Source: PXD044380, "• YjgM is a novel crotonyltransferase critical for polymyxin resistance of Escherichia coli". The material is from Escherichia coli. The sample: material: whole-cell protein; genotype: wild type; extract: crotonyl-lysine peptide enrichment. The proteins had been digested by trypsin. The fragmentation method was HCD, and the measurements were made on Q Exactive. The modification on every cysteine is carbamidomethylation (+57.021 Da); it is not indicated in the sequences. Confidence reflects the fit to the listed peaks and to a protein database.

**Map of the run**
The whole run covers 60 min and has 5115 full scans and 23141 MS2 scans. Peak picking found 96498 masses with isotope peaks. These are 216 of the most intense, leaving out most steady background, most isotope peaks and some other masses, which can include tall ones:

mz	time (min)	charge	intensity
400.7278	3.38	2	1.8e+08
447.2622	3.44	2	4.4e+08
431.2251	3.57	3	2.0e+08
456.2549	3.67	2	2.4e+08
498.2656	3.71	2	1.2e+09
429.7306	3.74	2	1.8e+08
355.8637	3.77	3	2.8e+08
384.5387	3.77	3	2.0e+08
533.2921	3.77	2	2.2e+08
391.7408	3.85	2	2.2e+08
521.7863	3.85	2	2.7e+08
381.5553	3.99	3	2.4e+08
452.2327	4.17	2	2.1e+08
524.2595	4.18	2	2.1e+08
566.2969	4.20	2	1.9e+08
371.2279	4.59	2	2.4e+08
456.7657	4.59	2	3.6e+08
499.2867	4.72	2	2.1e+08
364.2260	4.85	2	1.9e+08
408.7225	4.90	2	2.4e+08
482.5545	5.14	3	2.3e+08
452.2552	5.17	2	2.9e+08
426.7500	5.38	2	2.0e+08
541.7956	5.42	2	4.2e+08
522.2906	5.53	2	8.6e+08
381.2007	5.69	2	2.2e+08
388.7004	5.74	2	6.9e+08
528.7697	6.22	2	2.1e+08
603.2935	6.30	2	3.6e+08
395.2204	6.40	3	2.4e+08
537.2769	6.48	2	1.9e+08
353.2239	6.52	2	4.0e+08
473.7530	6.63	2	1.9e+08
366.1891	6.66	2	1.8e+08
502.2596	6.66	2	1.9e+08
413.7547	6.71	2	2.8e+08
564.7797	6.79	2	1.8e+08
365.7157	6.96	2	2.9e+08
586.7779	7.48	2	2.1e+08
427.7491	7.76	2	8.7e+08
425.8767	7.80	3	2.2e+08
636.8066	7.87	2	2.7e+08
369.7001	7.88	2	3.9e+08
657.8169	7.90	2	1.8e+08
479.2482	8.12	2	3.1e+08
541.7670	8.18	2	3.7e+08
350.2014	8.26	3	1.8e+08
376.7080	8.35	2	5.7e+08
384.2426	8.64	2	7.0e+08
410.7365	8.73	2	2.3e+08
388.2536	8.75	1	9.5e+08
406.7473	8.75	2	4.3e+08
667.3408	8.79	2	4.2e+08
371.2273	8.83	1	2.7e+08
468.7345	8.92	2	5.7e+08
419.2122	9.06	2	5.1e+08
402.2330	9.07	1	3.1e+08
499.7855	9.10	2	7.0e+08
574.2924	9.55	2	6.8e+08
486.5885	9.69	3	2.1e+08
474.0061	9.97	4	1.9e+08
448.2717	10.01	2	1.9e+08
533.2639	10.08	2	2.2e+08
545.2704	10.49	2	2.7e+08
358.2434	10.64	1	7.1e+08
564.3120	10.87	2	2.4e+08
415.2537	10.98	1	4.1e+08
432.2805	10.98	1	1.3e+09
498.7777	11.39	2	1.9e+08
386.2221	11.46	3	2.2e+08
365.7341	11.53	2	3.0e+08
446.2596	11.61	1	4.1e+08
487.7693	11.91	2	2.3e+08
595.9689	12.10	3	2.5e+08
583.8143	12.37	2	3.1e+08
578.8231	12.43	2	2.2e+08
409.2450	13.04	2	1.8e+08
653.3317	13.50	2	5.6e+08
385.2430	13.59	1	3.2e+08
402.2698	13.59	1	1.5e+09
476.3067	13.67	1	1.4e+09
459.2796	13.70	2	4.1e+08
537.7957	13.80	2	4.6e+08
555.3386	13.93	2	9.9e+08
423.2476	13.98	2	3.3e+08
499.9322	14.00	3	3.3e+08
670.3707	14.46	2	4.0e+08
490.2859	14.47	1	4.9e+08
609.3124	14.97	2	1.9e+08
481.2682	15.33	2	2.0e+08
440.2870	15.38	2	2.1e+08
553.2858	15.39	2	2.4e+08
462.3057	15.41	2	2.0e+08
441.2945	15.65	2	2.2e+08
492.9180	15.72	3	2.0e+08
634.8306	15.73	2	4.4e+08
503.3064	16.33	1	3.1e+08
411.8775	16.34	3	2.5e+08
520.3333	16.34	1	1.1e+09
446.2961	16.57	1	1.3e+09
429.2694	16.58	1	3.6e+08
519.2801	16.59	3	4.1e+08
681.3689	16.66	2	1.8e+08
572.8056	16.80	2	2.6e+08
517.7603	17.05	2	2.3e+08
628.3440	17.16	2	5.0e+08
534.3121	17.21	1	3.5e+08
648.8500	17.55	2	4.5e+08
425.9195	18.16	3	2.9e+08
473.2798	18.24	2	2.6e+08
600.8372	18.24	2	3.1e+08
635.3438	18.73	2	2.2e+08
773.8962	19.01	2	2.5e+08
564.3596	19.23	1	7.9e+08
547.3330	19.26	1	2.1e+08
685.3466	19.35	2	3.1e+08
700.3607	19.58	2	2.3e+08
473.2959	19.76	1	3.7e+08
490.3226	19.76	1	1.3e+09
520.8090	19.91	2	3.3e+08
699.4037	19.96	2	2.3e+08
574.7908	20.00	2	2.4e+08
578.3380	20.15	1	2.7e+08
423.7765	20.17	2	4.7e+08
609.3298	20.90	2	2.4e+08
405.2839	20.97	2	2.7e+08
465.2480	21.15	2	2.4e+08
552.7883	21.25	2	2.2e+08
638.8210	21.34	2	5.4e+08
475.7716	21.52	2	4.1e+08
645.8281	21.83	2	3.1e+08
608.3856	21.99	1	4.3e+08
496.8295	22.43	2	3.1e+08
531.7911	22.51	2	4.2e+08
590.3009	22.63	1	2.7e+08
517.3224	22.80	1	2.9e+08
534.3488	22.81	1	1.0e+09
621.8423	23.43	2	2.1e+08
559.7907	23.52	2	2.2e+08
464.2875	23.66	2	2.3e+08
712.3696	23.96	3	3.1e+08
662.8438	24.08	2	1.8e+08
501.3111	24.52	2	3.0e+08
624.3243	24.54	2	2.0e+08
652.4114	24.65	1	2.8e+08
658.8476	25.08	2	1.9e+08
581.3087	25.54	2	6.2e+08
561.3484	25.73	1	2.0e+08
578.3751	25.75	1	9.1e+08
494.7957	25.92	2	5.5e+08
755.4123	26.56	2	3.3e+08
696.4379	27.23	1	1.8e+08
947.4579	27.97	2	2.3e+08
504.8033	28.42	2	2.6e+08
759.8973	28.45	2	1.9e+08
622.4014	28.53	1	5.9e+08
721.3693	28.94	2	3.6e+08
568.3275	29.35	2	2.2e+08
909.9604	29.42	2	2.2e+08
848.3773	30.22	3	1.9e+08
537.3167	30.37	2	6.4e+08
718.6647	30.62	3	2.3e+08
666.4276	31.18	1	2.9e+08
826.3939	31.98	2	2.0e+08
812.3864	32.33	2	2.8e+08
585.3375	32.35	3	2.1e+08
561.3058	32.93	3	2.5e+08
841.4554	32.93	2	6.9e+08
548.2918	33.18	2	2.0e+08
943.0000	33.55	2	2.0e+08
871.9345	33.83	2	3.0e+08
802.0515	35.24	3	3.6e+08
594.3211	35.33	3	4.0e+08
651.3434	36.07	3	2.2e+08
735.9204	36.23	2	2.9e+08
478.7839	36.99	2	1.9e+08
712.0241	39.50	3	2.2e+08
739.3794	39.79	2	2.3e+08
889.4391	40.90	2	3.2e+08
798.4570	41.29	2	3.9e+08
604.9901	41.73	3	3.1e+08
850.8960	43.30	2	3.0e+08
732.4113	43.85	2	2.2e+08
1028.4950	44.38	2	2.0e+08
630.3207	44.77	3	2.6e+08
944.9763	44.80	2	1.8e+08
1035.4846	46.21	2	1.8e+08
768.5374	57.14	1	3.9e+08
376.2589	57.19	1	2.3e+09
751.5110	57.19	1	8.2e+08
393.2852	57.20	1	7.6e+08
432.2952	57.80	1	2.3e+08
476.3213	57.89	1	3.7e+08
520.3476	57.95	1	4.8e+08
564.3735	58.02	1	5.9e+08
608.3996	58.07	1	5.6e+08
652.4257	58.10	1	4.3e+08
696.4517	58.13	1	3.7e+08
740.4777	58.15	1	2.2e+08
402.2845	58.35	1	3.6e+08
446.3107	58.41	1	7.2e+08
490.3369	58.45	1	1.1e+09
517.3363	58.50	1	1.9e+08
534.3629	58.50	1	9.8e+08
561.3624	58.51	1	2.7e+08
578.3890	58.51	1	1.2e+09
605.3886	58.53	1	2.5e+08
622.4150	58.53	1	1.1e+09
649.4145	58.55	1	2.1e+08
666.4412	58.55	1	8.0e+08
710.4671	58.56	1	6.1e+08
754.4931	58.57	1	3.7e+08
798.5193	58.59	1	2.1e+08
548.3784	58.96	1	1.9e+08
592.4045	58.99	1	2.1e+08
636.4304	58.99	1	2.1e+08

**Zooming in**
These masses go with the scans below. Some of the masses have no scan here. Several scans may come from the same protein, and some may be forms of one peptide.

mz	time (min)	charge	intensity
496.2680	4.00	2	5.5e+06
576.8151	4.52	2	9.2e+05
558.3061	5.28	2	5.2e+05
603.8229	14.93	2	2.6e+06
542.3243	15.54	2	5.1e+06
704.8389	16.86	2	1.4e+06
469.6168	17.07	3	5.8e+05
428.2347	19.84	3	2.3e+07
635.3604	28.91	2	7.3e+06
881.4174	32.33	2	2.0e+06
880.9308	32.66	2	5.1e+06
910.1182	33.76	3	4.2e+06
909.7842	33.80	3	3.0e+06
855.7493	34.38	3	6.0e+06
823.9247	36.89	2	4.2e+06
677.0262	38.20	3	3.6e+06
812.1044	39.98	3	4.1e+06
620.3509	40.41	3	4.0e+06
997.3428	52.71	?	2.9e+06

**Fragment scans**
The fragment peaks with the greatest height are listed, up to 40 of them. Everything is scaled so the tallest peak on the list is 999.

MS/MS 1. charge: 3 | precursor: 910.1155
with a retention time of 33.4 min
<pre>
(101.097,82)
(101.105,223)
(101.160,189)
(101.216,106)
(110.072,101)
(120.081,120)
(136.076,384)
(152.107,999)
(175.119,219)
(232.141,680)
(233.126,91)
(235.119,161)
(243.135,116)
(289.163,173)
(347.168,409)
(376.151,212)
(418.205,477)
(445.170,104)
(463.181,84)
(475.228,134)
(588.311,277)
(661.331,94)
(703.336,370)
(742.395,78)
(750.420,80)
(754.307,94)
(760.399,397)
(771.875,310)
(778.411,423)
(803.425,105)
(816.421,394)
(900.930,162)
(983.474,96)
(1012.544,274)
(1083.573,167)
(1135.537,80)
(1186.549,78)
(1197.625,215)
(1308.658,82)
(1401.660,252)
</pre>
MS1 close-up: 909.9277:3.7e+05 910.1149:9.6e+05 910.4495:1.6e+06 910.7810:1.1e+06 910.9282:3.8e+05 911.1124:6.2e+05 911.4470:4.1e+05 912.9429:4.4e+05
Ranked matches:
#1 HPEITTVPYDSYQNAK[Crotonyl]LDLQN[Deamidated]GR (possible)
Protein: Putative ABC transporter arginine-binding protein 2 (artI, P30859), if the peptide is right
Peak assignments: y2 (232.141), b7 (778.411), y3 (347.168), b7-H2O (760.399), y7 (816.421), imm(Y) (136.076), y6 (703.336), y5 (588.311), y8 (1012.544), y1 (175.119), y10 (1197.625), internal PYD (376.151), y9 (1083.573), b2 (235.119), y4 (475.228), internal EI (243.135), imm(H) (110.072), b6-H2O (661.331), internal PYDSYQ (754.307), internal PYDS (463.181), y11-NH3 (1308.658), a7 (750.420), b10-H2O (1135.537)

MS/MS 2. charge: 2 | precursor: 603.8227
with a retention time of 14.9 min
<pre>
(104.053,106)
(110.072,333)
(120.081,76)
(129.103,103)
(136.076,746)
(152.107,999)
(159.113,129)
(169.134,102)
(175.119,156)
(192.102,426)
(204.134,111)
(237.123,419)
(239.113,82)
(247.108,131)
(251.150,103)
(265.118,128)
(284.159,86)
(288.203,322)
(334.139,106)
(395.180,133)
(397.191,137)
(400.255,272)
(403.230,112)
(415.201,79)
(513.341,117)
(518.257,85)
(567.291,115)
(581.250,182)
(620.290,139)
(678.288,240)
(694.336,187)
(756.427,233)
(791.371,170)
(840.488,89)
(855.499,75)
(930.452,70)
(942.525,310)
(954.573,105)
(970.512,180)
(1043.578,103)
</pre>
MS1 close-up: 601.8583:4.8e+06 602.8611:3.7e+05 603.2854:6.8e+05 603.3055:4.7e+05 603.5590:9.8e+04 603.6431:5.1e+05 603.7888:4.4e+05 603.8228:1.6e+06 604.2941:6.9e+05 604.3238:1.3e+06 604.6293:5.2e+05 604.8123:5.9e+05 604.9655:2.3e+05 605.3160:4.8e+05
Ranked matches:
#1 YTSVDQLK[Crotonyl]GK (confident)
Protein: Putative ABC transporter arginine-binding protein 2 (artI, P30859)
Peak assignments: imm(Y) (136.076), a2 (237.123), y8 (942.525), y3 (400.255), y6 (756.427), b2-H2O (247.108), b2 (265.118), y4 (513.341), y2 (204.134), b3-H2O (334.139), y9 (1043.578), y1-H2O (129.103), y7 (855.499)

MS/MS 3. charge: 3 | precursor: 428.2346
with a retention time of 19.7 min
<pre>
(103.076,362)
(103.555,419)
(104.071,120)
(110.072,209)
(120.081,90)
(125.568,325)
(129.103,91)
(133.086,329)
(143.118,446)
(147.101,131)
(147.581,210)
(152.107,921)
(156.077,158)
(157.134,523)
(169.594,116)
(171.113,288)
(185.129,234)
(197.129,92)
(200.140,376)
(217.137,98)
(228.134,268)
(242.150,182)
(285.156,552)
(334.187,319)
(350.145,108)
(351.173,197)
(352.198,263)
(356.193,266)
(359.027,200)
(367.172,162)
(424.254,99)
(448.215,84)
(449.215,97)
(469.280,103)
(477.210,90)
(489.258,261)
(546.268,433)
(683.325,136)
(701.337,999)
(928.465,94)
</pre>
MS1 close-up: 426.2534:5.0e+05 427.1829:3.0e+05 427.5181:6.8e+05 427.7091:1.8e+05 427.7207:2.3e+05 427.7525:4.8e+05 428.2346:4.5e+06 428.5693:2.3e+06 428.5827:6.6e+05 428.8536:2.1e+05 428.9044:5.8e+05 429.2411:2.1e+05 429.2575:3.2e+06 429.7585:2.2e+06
Ranked matches:
#1 QLARAYIEYR (possible)
Protein: Anaerobic ribonucleoside-triphosphate reductase (nrdD, P28903), if the peptide is right
Peak assignments: b6++ (352.198), b2 (242.150), y2++ (169.594), b4 (469.280), y3-H2O (449.215)

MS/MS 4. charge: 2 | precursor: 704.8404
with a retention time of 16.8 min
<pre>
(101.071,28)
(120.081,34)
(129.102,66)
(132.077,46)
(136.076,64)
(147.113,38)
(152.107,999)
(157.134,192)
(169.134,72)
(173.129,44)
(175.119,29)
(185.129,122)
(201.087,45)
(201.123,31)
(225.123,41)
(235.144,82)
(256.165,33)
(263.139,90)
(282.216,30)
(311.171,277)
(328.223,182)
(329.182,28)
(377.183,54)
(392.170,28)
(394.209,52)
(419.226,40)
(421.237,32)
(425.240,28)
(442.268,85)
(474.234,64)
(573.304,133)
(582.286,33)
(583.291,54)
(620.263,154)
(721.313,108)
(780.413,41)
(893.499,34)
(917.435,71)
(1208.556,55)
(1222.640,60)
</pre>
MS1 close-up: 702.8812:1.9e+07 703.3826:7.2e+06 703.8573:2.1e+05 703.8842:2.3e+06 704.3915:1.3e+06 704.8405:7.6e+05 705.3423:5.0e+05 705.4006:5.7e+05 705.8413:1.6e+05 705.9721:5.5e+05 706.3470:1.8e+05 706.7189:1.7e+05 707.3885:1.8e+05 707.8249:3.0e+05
Ranked matches:
#1 VTGSFK[Crotonyl]TPMGCR (confident)
Protein: Anaerobic ribonucleoside-triphosphate reductase (nrdD, P28903)
Peak assignments: y5 (620.263), y6 (721.313), y7 (917.435), b5-H2O (474.234), y10 (1208.556), a2 (173.129), imm(F) (120.081), b2 (201.123), y1 (175.119), y3 (392.170)

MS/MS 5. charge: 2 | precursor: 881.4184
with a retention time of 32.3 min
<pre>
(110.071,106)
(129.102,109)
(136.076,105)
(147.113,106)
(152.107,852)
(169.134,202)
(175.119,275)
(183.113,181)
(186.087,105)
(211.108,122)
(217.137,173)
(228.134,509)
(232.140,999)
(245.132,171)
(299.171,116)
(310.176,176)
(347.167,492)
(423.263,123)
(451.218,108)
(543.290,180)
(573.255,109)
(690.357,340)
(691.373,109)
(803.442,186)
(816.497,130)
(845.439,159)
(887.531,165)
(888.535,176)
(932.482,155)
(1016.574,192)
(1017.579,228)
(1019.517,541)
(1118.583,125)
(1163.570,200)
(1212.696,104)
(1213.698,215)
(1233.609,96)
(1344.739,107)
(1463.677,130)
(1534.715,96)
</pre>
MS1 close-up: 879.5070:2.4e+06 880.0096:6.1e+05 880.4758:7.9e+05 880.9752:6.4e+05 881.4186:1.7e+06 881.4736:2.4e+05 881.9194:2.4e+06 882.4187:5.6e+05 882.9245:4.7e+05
Ranked matches: no peptide assigned

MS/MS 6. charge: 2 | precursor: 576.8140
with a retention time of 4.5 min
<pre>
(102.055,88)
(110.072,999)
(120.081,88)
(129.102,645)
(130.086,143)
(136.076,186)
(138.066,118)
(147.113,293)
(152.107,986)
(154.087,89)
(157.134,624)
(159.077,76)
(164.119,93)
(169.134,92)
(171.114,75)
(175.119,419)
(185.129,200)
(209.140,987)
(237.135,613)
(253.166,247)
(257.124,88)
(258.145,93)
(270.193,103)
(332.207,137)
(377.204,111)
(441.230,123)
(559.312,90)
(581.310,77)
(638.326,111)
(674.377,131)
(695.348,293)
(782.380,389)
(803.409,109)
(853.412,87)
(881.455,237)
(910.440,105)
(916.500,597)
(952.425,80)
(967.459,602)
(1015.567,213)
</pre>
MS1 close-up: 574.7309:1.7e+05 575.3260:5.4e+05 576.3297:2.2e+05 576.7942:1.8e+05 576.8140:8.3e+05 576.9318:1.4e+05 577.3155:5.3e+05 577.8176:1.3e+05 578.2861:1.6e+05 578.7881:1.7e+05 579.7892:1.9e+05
Ranked matches:
#1 HVLETK[Crotonyl]TEK (confident)
Protein: Putative uric acid sigma-54-dependent transcriptional regulator UacR (uacR, Q46802)
Peak assignments: imm(H) (110.072), a2 (209.140), y1-H2O (129.102), b2 (237.135), y7 (916.500), y1 (147.113), y8 (1015.567), y1-NH3 (130.086), b3-H2O (332.207), y5 (674.377), y3 (377.204), y6 (803.409), y2-H2O (258.145), imm(E) (102.055)

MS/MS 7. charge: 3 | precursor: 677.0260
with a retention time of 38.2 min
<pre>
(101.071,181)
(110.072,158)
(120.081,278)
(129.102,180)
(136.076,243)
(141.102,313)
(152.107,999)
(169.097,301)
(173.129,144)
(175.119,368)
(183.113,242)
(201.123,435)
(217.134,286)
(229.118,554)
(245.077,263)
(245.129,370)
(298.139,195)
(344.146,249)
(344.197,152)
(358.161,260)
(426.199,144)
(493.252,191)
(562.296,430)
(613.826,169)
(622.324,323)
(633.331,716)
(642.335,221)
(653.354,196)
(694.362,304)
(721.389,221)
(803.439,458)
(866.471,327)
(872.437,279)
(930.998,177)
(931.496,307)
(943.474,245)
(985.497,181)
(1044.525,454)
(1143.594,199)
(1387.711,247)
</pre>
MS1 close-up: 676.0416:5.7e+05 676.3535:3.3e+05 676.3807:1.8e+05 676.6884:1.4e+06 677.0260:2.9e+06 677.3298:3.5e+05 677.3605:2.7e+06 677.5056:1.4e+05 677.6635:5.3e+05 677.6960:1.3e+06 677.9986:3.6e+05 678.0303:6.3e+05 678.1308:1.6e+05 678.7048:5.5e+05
Ranked matches:
#1 IDEVLAPFVTASYNK[Crotonyl]HR with an M+1 precursor (probable)
Protein: Anaerobic ribonucleoside-triphosphate reductase (nrdD, P28903)
Peak assignments: b2 (229.118), y8 (1044.525), a2 (201.123), y1 (175.119), y11++ (694.362), y6 (872.437), imm(F) (120.081), b3 (358.161), internal DEV (344.146), y11 (1387.711), y7 (943.474), imm(Y) (136.076), y9 (1143.594), imm(H) (110.072), internal PFV (344.197)

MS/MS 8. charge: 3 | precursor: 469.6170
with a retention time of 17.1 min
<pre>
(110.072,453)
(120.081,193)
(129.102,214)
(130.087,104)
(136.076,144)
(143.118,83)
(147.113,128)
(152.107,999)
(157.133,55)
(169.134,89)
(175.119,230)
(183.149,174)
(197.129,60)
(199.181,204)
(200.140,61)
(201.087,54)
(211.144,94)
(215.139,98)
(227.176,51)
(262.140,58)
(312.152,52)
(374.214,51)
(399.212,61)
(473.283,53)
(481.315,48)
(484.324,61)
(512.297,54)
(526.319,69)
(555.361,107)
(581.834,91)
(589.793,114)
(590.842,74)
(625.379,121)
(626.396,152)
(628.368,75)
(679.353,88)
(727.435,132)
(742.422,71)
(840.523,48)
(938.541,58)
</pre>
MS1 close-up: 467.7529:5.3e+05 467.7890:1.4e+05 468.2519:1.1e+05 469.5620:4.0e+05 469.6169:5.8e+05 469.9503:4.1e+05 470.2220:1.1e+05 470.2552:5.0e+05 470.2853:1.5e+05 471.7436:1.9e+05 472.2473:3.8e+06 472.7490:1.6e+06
Ranked matches:
#1 LLELK[Crotonyl]QRPVDK (confident)
Protein: Threonylcarbamoyl-AMP synthase (tsaC, Q8X8F8)
Peak assignments: y1-H2O (129.102), a2 (199.181), y1 (147.113), y1-NH3 (130.087), y9-H2O++ (581.834), y9++ (590.842), y6 (742.422), y8++ (526.319), y2 (262.140), y7 (938.541), b2 (227.176)

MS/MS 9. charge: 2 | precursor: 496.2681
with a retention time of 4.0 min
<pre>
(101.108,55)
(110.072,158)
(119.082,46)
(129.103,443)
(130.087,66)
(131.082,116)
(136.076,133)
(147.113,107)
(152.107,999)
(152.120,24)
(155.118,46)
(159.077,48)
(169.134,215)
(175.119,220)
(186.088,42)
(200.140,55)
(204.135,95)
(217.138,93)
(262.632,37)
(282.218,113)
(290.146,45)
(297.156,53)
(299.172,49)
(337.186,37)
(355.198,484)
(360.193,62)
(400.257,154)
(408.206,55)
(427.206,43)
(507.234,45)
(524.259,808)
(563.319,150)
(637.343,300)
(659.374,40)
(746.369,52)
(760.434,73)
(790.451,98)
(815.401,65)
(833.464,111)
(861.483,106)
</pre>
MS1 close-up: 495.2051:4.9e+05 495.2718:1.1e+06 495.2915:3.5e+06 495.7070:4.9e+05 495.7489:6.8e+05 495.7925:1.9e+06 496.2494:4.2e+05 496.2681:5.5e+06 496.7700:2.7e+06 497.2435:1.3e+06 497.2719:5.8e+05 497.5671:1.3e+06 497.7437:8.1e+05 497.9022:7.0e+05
Ranked matches:
#1 SAK[Crotonyl]LPHDR (confident)
Protein: Uncharacterized protein YtfJ (ytfJ, P39187)
Peak assignments: y4 (524.259), b3 (355.198), y5 (637.343), y1 (175.119), imm(H) (110.072), a2 (131.082), y6 (833.464), b2 (159.077), y2 (290.146), y4-NH3 (507.234), y3 (427.206), y4++ (262.632), b3-H2O (337.186)

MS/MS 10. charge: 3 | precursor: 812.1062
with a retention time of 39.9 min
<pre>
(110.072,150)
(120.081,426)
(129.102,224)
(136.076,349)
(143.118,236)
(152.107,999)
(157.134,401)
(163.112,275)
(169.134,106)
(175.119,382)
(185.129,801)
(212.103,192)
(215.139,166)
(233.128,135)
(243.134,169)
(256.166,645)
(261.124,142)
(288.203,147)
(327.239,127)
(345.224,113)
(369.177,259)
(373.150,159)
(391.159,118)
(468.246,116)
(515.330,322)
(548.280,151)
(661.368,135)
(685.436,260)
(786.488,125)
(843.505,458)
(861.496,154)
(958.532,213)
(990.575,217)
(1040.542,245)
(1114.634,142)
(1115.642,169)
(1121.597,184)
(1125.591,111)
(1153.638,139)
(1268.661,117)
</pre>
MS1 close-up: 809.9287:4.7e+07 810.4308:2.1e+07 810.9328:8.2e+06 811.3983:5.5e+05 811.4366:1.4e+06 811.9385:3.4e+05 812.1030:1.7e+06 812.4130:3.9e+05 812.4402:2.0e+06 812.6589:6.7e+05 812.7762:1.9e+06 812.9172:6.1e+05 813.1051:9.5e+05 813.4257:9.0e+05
Ranked matches:
#1 LAAVGDKVTDK[Crotonyl]DYFGTGLGIAVR (possible)
#2 LAAVGDK[Crotonyl]VTDKDYFGTGLGIAVR (possible)
The fragments leave the site open.
Protein: Putative ABC transporter arginine-binding protein 2 (artI, P30859)
Peak assignments, taking the likeliest candidate: b2 (185.129), b3 (256.166), y9 (843.505), imm(F) (120.081), a2 (157.134), y1 (175.119), imm(Y) (136.076), y5 (515.330), y7 (685.436), y19++ (1040.542), y10 (990.575), b22-H2O++ (1121.597), y11 (1153.638), y8 (786.488), y12 (1268.661), y3 (345.224), y21++ (1125.591)

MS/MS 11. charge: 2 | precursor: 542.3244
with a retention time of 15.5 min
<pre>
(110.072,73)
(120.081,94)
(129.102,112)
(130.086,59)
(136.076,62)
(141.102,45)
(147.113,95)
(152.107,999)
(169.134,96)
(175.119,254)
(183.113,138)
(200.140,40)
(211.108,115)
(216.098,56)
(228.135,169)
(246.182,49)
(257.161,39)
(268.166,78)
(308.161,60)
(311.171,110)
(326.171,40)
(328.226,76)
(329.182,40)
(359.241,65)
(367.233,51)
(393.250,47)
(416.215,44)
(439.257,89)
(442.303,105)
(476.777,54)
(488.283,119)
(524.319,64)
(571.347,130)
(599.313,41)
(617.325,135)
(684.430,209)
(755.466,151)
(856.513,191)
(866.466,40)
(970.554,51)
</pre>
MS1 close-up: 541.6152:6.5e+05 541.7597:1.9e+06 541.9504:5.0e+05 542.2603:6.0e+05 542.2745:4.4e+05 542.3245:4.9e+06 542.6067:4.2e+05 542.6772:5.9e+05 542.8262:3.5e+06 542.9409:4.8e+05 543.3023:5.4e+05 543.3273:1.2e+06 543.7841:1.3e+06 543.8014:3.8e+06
Ranked matches:
#1 LNTALEK[Crotonyl]VK (confident)
Protein: Putative ABC transporter arginine-binding protein 2 (artI, P30859)
Peak assignments: y5 (684.430), y7 (856.513), b2 (228.135), y6 (755.466), y4 (571.347), b2-NH3 (211.108), y1-H2O (129.102), b3-H2O (311.171), y3 (442.303), y1 (147.113), internal LEK[Crotonyl] (439.257), y1-NH3 (130.086), y8-H2O++ (476.777), y8 (970.554), y2 (246.182), a2 (200.140), b3 (329.182)

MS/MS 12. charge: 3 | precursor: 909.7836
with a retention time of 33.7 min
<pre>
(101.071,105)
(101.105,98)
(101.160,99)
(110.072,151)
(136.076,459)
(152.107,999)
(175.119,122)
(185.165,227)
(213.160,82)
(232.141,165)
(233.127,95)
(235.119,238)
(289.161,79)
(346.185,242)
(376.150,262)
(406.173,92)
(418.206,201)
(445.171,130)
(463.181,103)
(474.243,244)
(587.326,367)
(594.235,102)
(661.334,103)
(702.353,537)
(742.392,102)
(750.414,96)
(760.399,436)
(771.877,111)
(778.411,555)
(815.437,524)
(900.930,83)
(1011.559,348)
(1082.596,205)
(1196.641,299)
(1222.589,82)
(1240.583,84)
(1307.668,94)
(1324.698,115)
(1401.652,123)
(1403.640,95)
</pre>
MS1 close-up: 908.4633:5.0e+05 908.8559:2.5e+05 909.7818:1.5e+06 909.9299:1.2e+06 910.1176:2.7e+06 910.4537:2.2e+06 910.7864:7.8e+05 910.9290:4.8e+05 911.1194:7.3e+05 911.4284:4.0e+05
Ranked matches:
#1 HPEITTVPYDSYQNAK[Crotonyl]LDLQNGR (confident)
Protein: Putative ABC transporter arginine-binding protein 2 (artI, P30859)
Peak assignments: b7 (778.411), y6 (702.353), y7 (815.437), imm(Y) (136.076), b7-H2O (760.399), y5 (587.326), y8 (1011.559), y10 (1196.641), internal PYD (376.150), y4 (474.243), y3 (346.185), b2 (235.119), y9 (1082.596), y2 (232.141), imm(H) (110.072), y1 (175.119), y11 (1324.698), imm(Q) (101.071), b6-H2O (661.334), internal PYDS (463.181), a7 (750.414), b12 (1403.640), y11-NH3 (1307.668), internal YQN (406.173), b11 (1240.583)

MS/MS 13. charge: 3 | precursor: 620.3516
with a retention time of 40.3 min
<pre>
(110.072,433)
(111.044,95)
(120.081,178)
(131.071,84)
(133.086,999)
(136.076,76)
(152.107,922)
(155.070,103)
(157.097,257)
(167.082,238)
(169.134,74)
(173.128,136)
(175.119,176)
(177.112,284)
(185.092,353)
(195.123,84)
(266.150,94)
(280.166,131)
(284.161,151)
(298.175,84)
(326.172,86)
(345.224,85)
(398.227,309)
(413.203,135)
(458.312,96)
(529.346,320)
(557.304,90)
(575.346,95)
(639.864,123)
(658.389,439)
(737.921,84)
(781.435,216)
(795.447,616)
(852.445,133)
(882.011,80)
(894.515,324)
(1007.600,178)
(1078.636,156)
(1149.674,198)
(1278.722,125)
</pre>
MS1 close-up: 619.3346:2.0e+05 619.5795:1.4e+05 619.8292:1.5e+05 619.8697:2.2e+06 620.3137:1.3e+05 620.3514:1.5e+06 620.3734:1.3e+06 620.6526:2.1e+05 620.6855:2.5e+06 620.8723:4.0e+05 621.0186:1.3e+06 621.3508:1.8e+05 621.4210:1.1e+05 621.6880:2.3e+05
Ranked matches:
#1 PSLSK[Crotonyl]EAALVHEALVAR (confident)
Protein: GTP cyclohydrolase 1 (folE, P0A6T7)
Peak assignments: y7 (795.447), y6 (658.389), imm(H) (110.072), b2 (185.092), y8 (894.515), y5 (529.346), y7++ (398.227), a2 (157.097), b2-H2O (167.082), y14++ (781.435), y11 (1149.674), y9 (1007.600), y1 (175.119), y10 (1078.636), internal SK[Crotonyl] (284.161), internal SK[Crotonyl]E (413.203), b8 (852.445), b3-H2O (280.166), y12 (1278.722), y12++ (639.864), y4 (458.312), y11++ (575.346), internal SK[Crotonyl]-H2O (266.150), internal K[Crotonyl]E (326.172), y3 (345.224), b3 (298.175), y13++ (737.921)

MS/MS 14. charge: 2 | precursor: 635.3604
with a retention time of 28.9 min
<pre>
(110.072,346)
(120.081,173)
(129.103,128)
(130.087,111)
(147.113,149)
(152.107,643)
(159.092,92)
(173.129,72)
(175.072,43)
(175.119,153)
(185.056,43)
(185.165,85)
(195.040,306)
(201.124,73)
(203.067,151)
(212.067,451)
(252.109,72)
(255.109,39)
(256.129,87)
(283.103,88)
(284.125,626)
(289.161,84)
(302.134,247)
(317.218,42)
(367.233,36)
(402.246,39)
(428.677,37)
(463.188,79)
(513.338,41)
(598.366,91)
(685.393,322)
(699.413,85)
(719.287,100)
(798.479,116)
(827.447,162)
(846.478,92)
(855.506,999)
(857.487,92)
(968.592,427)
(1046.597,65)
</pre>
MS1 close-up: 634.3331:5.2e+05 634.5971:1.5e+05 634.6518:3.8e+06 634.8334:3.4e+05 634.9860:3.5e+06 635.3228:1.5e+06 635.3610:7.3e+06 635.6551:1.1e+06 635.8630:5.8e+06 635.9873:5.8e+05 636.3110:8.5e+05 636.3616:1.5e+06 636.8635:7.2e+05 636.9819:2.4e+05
Ranked matches:
#1 DSVIGLSK[Crotonyl]INR (confident)
Protein: GTP cyclohydrolase 1 (folE, P0A6T7)
Peak assignments: y7 (855.506), b3-H2O (284.125), y8 (968.592), y5 (685.393), b3 (302.134), y1 (175.119), b2 (203.067), y6 (798.479), y4 (598.366), y2 (289.161), internal LS (201.124), internal LS-CO (173.129), a2 (175.072), b2-H2O (185.056), y3 (402.246)

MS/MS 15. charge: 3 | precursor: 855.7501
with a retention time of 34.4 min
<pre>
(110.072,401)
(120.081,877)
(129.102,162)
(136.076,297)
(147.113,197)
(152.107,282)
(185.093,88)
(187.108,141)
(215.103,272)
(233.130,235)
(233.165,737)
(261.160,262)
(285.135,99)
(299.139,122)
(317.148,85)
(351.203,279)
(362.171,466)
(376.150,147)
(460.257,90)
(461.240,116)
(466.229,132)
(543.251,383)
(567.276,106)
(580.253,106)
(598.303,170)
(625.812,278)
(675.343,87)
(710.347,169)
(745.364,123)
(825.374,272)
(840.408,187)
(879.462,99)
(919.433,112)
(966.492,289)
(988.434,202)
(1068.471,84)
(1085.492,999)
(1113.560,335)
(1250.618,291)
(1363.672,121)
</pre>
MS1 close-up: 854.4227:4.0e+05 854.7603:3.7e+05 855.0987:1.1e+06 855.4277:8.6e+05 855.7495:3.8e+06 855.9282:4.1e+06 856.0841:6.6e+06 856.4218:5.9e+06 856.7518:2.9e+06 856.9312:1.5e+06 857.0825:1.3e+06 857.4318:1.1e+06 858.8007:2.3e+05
Ranked matches:
#1 FIMDK[Crotonyl]HPEITTVPYDSYQNAK (probable)
Protein: Putative ABC transporter arginine-binding protein 2 (artI, P30859)
Peak assignments: y9 (1085.492), imm(F) (120.081), a2 (233.165), imm(H) (110.072), y9++ (543.251), imm(Y) (136.076), y7 (825.374), b2 (261.160), y8 (988.434), y1 (147.113), b6 (840.408), y6 (710.347), y1-H2O (129.102), internal PYD (376.150), b11-H2O (1363.672), internal TVPY (461.240), internal MDK[Crotonyl]H (580.253), y9-NH3 (1068.471)

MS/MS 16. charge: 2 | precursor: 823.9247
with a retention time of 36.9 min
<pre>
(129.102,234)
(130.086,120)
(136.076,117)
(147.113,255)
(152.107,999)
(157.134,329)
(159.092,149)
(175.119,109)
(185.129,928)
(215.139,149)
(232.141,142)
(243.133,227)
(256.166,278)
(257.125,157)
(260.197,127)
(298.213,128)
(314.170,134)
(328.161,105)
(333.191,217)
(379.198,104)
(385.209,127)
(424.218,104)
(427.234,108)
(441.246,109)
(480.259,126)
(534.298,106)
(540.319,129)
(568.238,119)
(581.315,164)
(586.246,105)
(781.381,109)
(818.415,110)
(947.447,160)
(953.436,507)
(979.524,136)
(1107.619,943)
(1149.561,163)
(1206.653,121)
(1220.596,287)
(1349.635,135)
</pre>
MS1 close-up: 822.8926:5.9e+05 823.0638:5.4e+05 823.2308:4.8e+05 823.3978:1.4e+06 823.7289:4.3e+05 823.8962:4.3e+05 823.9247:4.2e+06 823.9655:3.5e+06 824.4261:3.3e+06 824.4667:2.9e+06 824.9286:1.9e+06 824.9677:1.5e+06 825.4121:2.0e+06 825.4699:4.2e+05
Ranked matches:
#1 IALEAK[Crotonyl]GDEATFWK (confident)
Protein: Anaerobic ribonucleoside-triphosphate reductase (nrdD, P28903)
Peak assignments: b2 (185.129), y8 (953.436), a2 (157.134), y10 (1220.596), y1 (147.113), y1-H2O (129.102), internal LE (243.133), y2 (333.191), y4 (581.315), y9 (1149.561), internal LE-CO (215.139), imm(W) (159.092), y11 (1349.635), internal ALE (314.170), b3 (298.213), internal ALEA (385.209), y3 (480.259), y1-NH3 (130.086), y6 (781.381)

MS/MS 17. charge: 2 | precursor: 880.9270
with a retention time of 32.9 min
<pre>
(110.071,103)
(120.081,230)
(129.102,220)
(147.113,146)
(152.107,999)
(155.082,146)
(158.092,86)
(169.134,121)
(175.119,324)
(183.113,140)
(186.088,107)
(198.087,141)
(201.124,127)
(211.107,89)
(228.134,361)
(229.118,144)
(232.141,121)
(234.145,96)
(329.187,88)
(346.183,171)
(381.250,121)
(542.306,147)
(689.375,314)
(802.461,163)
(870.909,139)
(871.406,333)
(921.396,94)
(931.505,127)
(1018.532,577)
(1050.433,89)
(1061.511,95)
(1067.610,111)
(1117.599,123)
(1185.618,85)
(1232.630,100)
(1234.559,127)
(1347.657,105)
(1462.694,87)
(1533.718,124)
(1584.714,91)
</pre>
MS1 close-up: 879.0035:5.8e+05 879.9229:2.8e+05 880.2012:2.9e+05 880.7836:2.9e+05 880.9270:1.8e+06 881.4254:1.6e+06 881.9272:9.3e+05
Ranked matches:
#1 LNADDDVSEIFK[Crotonyl]NGR (confident)
Protein: Anaerobic ribonucleoside-triphosphate reductase (nrdD, P28903)
Peak assignments: y8 (1018.532), b2 (228.134), y1 (175.119), y5 (689.375), imm(F) (120.081), y3 (346.183), y6 (802.461), y4 (542.306), y7 (931.505), y13 (1533.718), y9 (1117.599), y2 (232.141), internal NA (186.088), y11 (1347.657), y10 (1232.630), b2-NH3 (211.107), y12 (1462.694), y1-NH3 (158.092)

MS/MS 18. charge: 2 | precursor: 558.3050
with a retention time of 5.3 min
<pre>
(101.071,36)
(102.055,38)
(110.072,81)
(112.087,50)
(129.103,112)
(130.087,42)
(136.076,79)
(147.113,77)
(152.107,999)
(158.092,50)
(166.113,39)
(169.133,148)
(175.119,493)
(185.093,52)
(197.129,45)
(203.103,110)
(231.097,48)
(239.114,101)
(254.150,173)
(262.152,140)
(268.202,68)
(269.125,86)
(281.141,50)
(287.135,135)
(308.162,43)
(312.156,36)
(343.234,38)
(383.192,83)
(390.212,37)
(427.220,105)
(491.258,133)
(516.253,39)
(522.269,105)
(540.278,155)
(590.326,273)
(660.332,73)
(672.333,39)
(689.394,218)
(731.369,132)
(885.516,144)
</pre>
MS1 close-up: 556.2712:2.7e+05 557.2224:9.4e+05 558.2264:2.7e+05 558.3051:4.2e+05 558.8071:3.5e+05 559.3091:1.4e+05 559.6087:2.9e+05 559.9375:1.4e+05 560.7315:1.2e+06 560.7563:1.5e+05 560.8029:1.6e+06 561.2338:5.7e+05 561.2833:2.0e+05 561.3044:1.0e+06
Ranked matches:
#1 TEK[Crotonyl]VVTQSR (confident)
Protein: Putative uric acid sigma-54-dependent transcriptional regulator UacR (uacR, Q46802)
Peak assignments: y1 (175.119), y5 (590.326), y6 (689.394), y7 (885.516), y2 (262.152), y4 (491.258), a2 (203.103), b3 (427.220), imm(R-NH3) (112.087), y1-NH3 (158.092), b2 (231.097), imm(E) (102.055), y3 (390.212), imm(Q) (101.071)

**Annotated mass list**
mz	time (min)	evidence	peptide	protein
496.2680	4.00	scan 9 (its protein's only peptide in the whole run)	SAK[Crotonyl]LPHDR	ytfJ (rests on one peptide)
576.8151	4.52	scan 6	HVLETK[Crotonyl]TEK	uacR
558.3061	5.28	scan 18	TEK[Crotonyl]VVTQSR	uacR
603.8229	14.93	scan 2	YTSVDQLK[Crotonyl]GK	artI
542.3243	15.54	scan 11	LNTALEK[Crotonyl]VK	artI
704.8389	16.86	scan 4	VTGSFK[Crotonyl]TPMGCR	nrdD
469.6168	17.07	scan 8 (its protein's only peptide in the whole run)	LLELK[Crotonyl]QRPVDK	tsaC (rests on one peptide)
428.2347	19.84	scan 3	QLARAYIEYR (only a guess)	nrdD, if the peptide is right
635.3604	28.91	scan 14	DSVIGLSK[Crotonyl]INR	folE
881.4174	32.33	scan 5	unlabelled	-
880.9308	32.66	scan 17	LNADDDVSEIFK[Crotonyl]NGR	nrdD
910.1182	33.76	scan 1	HPEITTVPYDSYQNAK[Crotonyl]LDLQN[Deamidated]GR (only a guess)	artI, if the peptide is right
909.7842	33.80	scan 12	HPEITTVPYDSYQNAK[Crotonyl]LDLQNGR	artI
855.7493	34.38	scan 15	FIMDK[Crotonyl]HPEITTVPYDSYQNAK	artI
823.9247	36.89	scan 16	IALEAK[Crotonyl]GDEATFWK	nrdD
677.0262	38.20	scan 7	IDEVLAPFVTASYNK[Crotonyl]HR with an M+1 precursor	nrdD
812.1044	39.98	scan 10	LAAVGDKVTDK[Crotonyl]DYFGTGLGIAVR (site uncertain)	artI
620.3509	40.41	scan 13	PSLSK[Crotonyl]EAALVHEALVAR	folE
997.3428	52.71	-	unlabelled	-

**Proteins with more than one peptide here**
- Scans 2, 10, 11, 12 and 15: 5 peptides of Putative ABC transporter arginine-binding protein 2 (artI, P30859). These scans cover residues 118-127, 140-167, 188-210 and 220-228 of its 243 residues. Scan 1 may belong here too.
- Scans 4, 7, 16 and 17: 4 peptides of Anaerobic ribonucleoside-triphosphate reductase (nrdD, P28903). These scans cover residues 228-244, 374-385, 416-429 and 470-484 of its 712 residues. Scan 3 may belong here too.
- Scans 6 and 18: 2 peptides of Putative uric acid sigma-54-dependent transcriptional regulator UacR (uacR, Q46802). These scans cover residues 65-79 of its 592 residues.
- Scans 13 and 14: 2 peptides of GTP cyclohydrolase 1 (folE, P0A6T7). These scans cover residues 2-18 and 130-140 of its 222 residues.